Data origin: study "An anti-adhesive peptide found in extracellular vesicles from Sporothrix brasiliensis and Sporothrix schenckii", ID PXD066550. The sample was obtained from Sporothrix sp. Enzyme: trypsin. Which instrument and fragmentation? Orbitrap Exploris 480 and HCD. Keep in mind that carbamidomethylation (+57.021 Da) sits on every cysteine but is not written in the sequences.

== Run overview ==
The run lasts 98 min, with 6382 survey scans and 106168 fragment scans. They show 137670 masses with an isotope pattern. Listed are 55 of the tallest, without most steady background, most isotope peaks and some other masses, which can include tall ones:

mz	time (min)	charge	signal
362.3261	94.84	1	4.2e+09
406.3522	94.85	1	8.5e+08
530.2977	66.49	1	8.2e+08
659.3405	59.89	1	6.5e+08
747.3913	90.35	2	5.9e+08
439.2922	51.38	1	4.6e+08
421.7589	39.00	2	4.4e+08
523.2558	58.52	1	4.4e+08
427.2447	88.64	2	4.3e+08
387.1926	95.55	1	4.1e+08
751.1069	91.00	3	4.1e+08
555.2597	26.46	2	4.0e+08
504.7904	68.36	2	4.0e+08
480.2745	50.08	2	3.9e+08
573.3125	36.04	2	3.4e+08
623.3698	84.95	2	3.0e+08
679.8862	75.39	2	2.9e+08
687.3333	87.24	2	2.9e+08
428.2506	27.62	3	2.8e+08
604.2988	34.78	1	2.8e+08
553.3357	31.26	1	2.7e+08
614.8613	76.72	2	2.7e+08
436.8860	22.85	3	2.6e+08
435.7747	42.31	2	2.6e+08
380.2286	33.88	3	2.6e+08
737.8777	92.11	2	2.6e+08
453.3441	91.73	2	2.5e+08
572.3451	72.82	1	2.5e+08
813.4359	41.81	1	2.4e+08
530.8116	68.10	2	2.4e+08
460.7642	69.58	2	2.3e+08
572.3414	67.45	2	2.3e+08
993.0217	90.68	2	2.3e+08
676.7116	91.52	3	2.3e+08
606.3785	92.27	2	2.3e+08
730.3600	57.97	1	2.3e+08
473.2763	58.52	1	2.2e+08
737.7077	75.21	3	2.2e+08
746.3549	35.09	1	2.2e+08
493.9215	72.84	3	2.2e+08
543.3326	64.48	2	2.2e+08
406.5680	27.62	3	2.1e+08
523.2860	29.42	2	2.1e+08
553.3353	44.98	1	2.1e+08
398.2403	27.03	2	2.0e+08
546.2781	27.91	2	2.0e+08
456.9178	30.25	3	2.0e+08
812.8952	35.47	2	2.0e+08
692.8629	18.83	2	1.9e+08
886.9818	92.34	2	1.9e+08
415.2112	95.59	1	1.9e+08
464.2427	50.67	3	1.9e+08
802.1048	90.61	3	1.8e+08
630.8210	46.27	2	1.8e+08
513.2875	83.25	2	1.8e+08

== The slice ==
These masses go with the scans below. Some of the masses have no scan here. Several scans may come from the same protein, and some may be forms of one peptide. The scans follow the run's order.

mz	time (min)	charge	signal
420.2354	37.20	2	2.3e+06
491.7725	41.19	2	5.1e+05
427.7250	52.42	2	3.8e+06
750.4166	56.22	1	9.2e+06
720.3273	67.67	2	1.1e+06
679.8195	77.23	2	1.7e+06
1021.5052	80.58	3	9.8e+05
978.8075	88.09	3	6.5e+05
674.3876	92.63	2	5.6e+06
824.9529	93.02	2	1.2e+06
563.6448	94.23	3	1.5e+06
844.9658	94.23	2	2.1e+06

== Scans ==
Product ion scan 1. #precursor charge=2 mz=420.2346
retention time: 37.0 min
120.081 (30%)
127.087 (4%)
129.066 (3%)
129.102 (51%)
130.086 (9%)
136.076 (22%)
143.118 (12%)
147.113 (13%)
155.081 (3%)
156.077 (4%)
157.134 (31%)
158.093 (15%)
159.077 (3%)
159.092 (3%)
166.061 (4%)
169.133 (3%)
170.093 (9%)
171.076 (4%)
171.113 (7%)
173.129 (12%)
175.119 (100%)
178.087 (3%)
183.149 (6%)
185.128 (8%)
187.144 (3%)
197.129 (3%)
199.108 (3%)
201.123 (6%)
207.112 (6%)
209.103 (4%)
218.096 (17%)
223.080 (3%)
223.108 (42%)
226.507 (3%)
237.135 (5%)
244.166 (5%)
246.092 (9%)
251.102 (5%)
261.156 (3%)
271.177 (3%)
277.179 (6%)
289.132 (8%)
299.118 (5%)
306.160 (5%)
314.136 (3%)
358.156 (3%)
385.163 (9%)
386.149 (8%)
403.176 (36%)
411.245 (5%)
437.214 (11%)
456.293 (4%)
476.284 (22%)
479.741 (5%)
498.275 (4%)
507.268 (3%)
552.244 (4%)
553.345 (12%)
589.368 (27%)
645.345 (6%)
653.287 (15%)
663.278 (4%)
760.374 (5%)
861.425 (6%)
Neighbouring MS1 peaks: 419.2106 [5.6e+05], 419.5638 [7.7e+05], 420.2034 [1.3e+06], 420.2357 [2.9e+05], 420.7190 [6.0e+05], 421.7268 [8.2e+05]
Assignments: 175.119 is y1 | 476.284 is y4 | 589.368 is y5 | 251.102 is b2 | 158.093 is y1-NH3 | 271.177 is y2-NH3 | 223.108 is a2 | 136.076 is imm. Y
Peptide call: SYISTIR
Estimated confidence: moderate, 80%
Source protein: glutamine--fructose-6-phosphate transaminase (isomerizing) (GFA1, A0ABP0DPL6, Sporothrix epigloea), if the peptide is right

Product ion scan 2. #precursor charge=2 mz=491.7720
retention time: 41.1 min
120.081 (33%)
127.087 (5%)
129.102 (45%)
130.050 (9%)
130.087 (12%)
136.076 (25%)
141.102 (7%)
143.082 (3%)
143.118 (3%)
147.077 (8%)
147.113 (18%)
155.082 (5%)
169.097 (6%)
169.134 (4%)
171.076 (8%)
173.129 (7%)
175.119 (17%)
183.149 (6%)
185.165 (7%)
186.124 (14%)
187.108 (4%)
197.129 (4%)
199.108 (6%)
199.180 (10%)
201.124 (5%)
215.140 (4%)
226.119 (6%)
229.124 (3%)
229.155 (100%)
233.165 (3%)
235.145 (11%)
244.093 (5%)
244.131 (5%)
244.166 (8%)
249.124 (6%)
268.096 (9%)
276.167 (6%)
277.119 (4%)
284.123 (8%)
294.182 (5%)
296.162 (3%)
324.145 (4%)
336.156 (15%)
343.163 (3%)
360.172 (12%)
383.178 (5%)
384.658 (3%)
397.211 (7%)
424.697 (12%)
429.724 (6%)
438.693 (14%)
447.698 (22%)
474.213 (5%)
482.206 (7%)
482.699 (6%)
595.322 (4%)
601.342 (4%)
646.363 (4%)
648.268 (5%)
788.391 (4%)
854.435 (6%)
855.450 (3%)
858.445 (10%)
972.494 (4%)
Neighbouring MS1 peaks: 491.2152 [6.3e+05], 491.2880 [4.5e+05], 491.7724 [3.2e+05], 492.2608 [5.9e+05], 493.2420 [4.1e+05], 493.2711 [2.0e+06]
Assignments: 147.113 is y1 | 294.182 is y2 | 854.435 is y7 | 129.102 is y1-H2O | 130.087 is y1-NH3 | 226.119 is b2-NH3 | 120.081 is imm. F
Peptide call: KNEVFAFK
Estimated confidence: high, 90%
Source protein: glutamine--fructose-6-phosphate transaminase (isomerizing) (GFA1, A0ABP0DPL6, Sporothrix epigloea)

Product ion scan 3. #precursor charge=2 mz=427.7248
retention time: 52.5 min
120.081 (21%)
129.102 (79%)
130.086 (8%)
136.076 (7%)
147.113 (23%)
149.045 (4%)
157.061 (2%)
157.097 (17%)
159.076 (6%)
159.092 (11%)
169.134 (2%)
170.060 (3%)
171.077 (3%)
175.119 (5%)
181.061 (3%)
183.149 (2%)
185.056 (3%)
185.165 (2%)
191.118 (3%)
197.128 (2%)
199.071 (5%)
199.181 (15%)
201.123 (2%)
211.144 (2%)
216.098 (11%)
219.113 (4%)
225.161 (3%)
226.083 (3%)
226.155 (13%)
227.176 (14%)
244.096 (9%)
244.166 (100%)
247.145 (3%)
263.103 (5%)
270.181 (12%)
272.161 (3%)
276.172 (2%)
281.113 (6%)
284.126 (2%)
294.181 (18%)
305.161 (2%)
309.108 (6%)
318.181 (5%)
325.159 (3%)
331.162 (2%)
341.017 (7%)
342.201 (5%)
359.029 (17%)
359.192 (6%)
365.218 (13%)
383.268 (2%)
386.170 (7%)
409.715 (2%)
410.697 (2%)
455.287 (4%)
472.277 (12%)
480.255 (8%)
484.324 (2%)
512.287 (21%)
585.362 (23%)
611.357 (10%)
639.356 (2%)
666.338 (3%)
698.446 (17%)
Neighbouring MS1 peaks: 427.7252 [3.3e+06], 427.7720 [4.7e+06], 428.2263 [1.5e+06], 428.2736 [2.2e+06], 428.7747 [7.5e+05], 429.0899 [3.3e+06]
Assignments: 147.113 is y1 | 294.181 is y2 | 365.218 is y3 | 512.287 is y4 | 611.357 is y5 | 244.096 is b2 | 129.102 is y1-H2O | 130.086 is y1-NH3 | 276.172 is y2-H2O | 226.083 is b2-H2O | 216.098 is a2 | 318.181 is VFA internal | 120.081 is imm. F
Peptide call: NEVFAFK
Estimated confidence: very high, 98%
Source protein: glutamine--fructose-6-phosphate transaminase (isomerizing) (GFA1, A0ABP0DPL6, Sporothrix epigloea)

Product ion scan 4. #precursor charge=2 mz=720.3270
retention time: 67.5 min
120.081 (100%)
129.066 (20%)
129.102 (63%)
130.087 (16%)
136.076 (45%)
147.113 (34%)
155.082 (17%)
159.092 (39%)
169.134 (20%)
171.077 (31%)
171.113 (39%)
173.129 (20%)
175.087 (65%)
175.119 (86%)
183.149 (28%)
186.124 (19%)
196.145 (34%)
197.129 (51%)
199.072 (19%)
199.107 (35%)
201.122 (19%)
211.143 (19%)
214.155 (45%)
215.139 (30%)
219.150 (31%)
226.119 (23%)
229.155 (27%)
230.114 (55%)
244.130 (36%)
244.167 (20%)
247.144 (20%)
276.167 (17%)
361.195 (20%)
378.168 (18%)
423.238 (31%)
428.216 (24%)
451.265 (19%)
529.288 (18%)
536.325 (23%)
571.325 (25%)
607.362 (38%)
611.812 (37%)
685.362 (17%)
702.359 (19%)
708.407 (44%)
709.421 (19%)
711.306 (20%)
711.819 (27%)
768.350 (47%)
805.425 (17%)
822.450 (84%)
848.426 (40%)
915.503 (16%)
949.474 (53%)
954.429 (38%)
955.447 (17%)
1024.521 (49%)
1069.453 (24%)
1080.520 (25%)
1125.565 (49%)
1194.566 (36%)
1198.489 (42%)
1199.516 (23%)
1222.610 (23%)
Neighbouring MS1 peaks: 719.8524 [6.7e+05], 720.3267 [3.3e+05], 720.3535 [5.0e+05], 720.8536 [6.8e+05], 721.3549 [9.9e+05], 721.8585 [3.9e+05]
Assignments: 175.119 is y1 | 451.265 is y3 | 768.350 is y6 | 954.429 is y7 | 1069.453 is y8 | 1198.489 is y9 | 214.155 is a2 | 136.076 is imm. Y | 159.092 is imm. W
Peptide call: QIEDWSDDIYR
Estimated confidence: very high, 99%
Source protein: chitin synthase (CHS3_1, A0ABP0ASA0, Sporothrix eucalyptigena)

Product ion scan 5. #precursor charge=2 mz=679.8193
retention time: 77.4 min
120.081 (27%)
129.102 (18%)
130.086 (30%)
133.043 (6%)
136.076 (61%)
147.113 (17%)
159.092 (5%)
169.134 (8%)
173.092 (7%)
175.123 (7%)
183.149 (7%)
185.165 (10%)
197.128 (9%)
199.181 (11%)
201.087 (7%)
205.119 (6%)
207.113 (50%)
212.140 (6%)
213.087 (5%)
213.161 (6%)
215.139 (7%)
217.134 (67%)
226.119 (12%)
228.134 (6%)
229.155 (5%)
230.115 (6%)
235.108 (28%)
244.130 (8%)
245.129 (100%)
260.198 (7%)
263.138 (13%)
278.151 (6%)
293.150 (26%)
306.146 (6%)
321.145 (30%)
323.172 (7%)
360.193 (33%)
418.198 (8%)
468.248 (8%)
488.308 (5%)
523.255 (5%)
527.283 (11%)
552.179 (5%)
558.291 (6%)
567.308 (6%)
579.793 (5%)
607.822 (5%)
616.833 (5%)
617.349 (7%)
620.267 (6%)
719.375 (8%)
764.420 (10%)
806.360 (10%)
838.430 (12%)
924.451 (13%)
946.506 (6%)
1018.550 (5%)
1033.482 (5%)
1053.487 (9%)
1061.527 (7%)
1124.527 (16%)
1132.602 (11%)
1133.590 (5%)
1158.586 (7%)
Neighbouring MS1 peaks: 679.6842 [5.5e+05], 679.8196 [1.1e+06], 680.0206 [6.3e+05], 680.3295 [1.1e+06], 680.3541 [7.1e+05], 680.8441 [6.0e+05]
Assignments: 147.113 is y1 | 260.198 is y2 | 488.308 is y4 | 617.349 is y5 | 764.420 is y6 | 924.451 is y7 | 1053.487 is y8 | 1124.527 is y9 | 235.108 is b2 | 306.146 is b3 | 129.102 is y1-H2O | 130.086 is y1-NH3 | 207.113 is a2 | 278.151 is a3 | 552.179 is CFED internal | 120.081 is imm. F | 133.043 is imm. C(cam) | 136.076 is imm. Y
Peptide call: AYAECFEDIIK
Estimated confidence: very high, 99%
Source protein: chitin synthase (CHS3_1, A0ABP0ASA0, Sporothrix eucalyptigena)

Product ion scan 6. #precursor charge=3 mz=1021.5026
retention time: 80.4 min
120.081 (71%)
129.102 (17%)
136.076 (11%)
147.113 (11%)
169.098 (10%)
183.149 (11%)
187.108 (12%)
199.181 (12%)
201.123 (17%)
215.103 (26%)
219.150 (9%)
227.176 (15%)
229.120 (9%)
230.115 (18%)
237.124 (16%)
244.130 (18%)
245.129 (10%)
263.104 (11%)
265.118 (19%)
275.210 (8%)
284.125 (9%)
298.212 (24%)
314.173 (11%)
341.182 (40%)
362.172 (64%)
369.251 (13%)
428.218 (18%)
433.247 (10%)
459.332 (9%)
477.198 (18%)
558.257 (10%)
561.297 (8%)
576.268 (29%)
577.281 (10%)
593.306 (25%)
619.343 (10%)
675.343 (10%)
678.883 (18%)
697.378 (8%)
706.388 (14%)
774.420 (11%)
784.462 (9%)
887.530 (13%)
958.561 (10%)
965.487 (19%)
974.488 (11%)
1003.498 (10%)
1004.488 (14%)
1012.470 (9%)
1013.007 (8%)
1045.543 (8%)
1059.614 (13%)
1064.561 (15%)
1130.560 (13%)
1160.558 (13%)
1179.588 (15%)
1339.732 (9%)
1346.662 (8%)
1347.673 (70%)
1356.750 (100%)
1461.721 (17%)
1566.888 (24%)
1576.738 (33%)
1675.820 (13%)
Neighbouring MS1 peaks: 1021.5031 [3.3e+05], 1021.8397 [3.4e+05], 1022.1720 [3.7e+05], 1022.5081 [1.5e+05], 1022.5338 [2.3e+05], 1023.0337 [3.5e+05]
Assignments: 147.113 is y1 | 275.210 is y2 | 459.332 is y4 | 887.530 is y8 | 958.561 is y9 | 1059.614 is y10 | 1356.750 is y13 | 678.883 is y13²⁺ | 1566.888 is y15 | 1013.007 is y19²⁺ | 215.103 is b2 | 362.172 is b3 | 576.268 is b5 | 675.343 is b6 | 129.102 is y1-H2O | 1339.732 is y13-NH3 | 1004.488 is y19-NH3²⁺ | 558.257 is b5-H2O | 187.108 is a2 | 169.098 is PA internal | 201.123 is VE-CO internal | 229.120 is VE internal | 263.104 is DF internal | 314.173 is VDV internal | 477.198 is DFVD internal | 120.081 is imm. F | 136.076 is imm. Y
Peptide call: VDFVDVEYADDNNPLPAETASQNVALKK
Estimated confidence: high, 90%
Source protein: glutamine--fructose-6-phosphate transaminase (isomerizing) (GFA1, A0ABP0DPL6, Sporothrix epigloea)

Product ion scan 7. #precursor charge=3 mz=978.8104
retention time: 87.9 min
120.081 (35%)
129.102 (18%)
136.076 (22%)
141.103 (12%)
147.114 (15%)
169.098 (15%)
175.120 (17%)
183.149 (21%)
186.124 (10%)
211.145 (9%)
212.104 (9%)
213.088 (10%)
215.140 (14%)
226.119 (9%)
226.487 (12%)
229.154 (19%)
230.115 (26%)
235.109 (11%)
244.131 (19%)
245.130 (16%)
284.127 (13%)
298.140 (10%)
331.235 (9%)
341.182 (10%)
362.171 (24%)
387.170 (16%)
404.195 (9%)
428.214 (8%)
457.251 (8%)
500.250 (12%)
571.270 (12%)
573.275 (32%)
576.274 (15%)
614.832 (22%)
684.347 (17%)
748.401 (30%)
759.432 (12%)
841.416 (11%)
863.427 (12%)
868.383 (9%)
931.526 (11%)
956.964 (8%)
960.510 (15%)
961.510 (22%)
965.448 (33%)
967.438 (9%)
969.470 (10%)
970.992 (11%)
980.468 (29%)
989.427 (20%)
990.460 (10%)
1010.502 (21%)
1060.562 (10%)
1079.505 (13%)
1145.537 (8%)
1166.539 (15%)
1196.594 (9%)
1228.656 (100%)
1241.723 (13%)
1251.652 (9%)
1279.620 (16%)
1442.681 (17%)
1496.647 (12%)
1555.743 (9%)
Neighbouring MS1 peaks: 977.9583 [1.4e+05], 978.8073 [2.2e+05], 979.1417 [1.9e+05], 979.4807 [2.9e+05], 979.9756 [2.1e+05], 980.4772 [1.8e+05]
Compared with scan 6, the neutral mass is about 128.08 Da lighter. Shared peaks include that scan's b3, b5 and y1. Shifted by that mass, divided by the ion's charge: scan 6's y10 to 931.526 (y9 here), y13 to 1228.656 (y12 here), y13²⁺ to 614.832 (y12²⁺ here).
Assignments: 147.114 is y1 | 331.235 is y3 | 759.432 is y7 | 931.526 is y9 | 1060.562 is y10 | 1228.656 is y12 | 614.832 is y12²⁺ | 362.171 is b3 | 576.274 is b5 | 967.438 is b8 | 1496.647 is b13 | 129.102 is y1-H2O | 457.251 is y9-H2O²⁺ | 298.140 is PAE internal | 120.081 is imm. F | 136.076 is imm. Y
Peptide call: VDFVDVEYADDNNPLPAETASQNVALK
Estimated confidence: high, 90%
Source protein: glutamine--fructose-6-phosphate transaminase (isomerizing) (GFA1, A0ABP0DPL6, Sporothrix epigloea)

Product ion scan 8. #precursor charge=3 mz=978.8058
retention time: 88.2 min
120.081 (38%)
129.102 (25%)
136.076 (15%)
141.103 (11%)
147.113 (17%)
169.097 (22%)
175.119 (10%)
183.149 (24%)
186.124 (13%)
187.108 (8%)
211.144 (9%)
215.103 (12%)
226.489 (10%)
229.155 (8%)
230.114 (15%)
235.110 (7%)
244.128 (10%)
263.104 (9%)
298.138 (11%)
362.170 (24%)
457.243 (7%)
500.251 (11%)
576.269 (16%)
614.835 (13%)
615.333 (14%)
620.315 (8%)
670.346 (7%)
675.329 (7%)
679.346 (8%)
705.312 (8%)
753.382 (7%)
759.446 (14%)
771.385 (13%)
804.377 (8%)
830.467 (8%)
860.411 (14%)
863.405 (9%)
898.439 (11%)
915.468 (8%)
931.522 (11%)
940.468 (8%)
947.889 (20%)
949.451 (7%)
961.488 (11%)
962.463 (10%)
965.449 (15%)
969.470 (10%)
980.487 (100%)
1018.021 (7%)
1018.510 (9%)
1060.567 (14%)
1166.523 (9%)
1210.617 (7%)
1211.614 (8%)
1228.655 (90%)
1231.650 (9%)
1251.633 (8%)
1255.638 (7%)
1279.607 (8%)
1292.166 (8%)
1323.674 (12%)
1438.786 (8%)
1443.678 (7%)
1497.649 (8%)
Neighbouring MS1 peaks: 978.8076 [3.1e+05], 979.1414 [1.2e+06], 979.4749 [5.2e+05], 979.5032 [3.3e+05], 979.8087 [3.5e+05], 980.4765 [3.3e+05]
The same precursor as scan 7 and at about the same time. The peaks in common include scan 7's b3, b5, y1, y7, y9, y10, y12 and y12²⁺.
Assignments: 147.113 is y1 | 759.446 is y7 | 830.467 is y8 | 931.522 is y9 | 1060.567 is y10 | 1228.655 is y12 | 614.835 is y12²⁺ | 1438.786 is y14 | 215.103 is b2 | 362.170 is b3 | 576.269 is b5 | 675.329 is b6 | 804.377 is b7 | 129.102 is y1-H2O | 1211.614 is y12-NH3 | 940.468 is y18-NH3²⁺ | 187.108 is a2 | 298.138 is PAE internal | 120.081 is imm. F | 136.076 is imm. Y | 615.333 is y12²⁺+i
Peptide call: VDFVDVEYADDNNPLPAETASQNVALK
Estimated confidence: high, 90%
Source protein: glutamine--fructose-6-phosphate transaminase (isomerizing) (GFA1, A0ABP0DPL6, Sporothrix epigloea)

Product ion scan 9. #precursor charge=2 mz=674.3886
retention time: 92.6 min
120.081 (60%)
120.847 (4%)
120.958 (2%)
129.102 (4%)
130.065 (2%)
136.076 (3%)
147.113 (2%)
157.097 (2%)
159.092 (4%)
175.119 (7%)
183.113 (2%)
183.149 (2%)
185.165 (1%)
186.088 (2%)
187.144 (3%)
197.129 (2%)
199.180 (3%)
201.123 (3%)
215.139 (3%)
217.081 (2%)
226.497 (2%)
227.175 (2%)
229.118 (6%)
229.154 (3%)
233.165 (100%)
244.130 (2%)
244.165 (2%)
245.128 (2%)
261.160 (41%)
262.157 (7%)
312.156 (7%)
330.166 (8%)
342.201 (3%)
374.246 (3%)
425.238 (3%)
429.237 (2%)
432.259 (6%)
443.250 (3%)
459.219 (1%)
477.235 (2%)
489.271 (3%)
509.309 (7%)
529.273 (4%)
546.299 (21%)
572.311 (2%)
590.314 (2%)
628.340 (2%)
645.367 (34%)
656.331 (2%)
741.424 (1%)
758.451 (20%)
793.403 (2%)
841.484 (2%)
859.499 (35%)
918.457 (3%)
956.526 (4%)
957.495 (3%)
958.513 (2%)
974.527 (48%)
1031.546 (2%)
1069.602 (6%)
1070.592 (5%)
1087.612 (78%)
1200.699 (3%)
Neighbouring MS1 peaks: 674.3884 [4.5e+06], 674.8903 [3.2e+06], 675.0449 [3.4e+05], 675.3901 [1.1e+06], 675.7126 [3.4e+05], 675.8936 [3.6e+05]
Assignments: 175.119 is y1 | 432.259 is y4 | 546.299 is y5 | 645.367 is y6 | 758.451 is y7 | 859.499 is y8 | 974.527 is y9 | 1087.612 is y10 | 1200.699 is y11 | 261.160 is b2 | 374.246 is b3 | 489.271 is b4 | 590.314 is b5 | 245.128 is y2-NH3 | 529.273 is y5-NH3 | 628.340 is y6-NH3 | 741.424 is y7-NH3 | 841.484 is y8-H2O | 957.495 is y9-NH3 | 1070.592 is y10-NH3 | 572.311 is b5-H2O | 1069.602 is b10-NH3 | 233.165 is a2 | 183.113 is LS-H2O internal | 187.144 is TL-CO internal | 197.129 is TL-H2O internal | 199.180 is IL-CO internal | 201.123 is LS internal | 215.139 is TL internal | 217.081 is DT internal | 227.175 is IL internal | 229.118 is LD internal | 312.156 is LDT-H2O internal | 330.166 is LDT internal | 342.201 is ILD internal | 429.237 is DTLV internal | 443.250 is ILDT internal | 120.081 is imm. F
Peptide call: FILDTLVNGLSR
Estimated confidence: very high, 99%
Source protein: glutamine--fructose-6-phosphate transaminase (isomerizing) (GFA1, A0ABP0DPL6, Sporothrix epigloea)

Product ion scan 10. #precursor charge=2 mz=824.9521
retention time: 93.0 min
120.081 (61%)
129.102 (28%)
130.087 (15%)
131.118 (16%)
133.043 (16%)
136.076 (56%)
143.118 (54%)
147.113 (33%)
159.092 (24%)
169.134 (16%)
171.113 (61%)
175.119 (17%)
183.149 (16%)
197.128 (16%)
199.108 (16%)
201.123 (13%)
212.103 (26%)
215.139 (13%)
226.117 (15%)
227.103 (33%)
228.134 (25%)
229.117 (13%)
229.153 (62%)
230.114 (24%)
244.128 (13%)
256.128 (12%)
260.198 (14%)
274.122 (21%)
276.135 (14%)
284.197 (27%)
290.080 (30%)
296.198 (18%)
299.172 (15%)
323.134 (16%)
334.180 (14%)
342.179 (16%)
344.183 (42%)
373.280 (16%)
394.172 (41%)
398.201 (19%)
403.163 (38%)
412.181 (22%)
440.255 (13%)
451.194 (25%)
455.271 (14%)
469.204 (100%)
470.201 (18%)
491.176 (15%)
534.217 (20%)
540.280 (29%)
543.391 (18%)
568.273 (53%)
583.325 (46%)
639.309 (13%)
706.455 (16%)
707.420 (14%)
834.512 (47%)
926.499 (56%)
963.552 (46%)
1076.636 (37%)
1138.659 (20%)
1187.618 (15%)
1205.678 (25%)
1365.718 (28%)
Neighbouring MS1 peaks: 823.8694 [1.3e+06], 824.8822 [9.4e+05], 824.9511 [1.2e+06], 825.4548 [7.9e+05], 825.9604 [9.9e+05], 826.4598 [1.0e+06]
Assignments: 147.113 is y1 | 260.198 is y2 | 373.280 is y3 | 543.391 is y5 | 706.455 is y6 | 834.512 is y8 | 963.552 is y9 | 1076.636 is y10 | 1205.678 is y11 | 1365.718 is y12 | 171.113 is b2 | 284.197 is b3 | 129.102 is y1-H2O | 130.087 is y1-NH3 | 143.118 is a2 | 403.163 is ICE internal | 133.043 is imm. C(cam) | 136.076 is imm. Y
Peptide call: AVICELEGAYGLLIK
Estimated confidence: very high, 99%
Source protein: glutamine--fructose-6-phosphate transaminase (isomerizing) (GFA1, A0ABP0DPL6, Sporothrix epigloea)

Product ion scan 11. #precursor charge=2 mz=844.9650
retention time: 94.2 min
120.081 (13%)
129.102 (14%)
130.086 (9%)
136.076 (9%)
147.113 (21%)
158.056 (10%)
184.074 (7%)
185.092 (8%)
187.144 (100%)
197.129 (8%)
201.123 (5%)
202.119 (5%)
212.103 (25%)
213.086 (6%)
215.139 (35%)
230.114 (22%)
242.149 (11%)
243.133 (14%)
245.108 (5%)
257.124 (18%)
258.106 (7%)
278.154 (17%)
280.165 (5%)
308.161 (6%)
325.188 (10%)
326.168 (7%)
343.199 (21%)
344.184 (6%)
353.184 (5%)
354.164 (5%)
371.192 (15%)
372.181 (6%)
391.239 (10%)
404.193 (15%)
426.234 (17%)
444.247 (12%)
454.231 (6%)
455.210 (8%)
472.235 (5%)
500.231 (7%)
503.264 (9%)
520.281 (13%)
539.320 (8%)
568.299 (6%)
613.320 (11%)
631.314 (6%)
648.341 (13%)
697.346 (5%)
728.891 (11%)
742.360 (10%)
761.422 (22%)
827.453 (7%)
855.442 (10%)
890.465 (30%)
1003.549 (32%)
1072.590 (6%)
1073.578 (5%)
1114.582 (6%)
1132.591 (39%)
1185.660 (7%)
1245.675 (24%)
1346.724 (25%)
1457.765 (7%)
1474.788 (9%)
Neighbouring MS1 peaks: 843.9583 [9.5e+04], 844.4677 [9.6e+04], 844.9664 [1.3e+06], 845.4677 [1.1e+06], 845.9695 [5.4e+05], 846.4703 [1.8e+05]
Assignments: 147.113 is y1 | 278.154 is y2 | 391.239 is y3 | 520.281 is y4 | 648.341 is y5 | 761.422 is y6 | 890.465 is y7 | 1003.549 is y8 | 1132.591 is y9 | 1245.675 is y10 | 1346.724 is y11 | 1474.788 is y12 | 215.139 is b2 | 343.199 is b3 | 444.247 is b4 | 129.102 is y1-H2O | 130.086 is y1-NH3 | 631.314 is y5-NH3 | 1114.582 is y9-H2O | 1457.765 is y12-NH3 | 728.891 is y12-H2O²⁺ | 197.129 is b2-H2O | 325.188 is b3-H2O | 326.168 is b3-NH3 | 426.234 is b4-H2O | 539.320 is b5-H2O | 187.144 is a2 | 202.119 is QT-CO internal | 212.103 is QT-H2O internal | 230.114 is QT internal | 242.149 is IQ internal | 243.133 is LE internal | 258.106 is QE internal | 344.184 is TLE internal | 353.184 is ELQ-H2O internal | 371.192 is ELQ internal
Peptide call: TIQTLELELQEIMK
Estimated confidence: very high, 99%
Source protein: glutamine--fructose-6-phosphate transaminase (isomerizing) (GFA1, A0ABP0DPL6, Sporothrix epigloea)

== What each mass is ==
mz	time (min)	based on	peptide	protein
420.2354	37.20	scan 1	SYISTIR (uncertain)	GFA1, if the peptide is right
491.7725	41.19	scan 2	KNEVFAFK	GFA1
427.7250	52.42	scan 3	NEVFAFK	GFA1
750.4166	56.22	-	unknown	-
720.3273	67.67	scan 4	QIEDWSDDIYR	chitin synthase (A0ABP0ASA0)
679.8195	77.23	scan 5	AYAECFEDIIK	chitin synthase (A0ABP0ASA0)
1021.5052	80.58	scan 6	VDFVDVEYADDNNPLPAETASQNVALKK	GFA1
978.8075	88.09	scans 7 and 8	VDFVDVEYADDNNPLPAETASQNVALK	GFA1
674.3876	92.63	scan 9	FILDTLVNGLSR	GFA1
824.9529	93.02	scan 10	AVICELEGAYGLLIK	GFA1
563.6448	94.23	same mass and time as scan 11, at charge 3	TIQTLELELQEIMK	GFA1
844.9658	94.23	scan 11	TIQTLELELQEIMK	GFA1

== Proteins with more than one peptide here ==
- Scans 2, 3, 6, 7, 8, 9, 10 and 11: 7 peptides of glutamine--fructose-6-phosphate transaminase (isomerizing) (GFA1, A0ABP0DPL6, Sporothrix epigloea). These scans cover residues 18-29, 47-54, 166-180, 209-236 and 331-344 of its 708 residues. Scan 1 may belong here too.
- Scans 4 and 5: 2 peptides of chitin synthase (CHS3_1, A0ABP0ASA0, Sporothrix eucalyptigena). These scans cover residues 473-483 and 547-557 of its 1222 residues.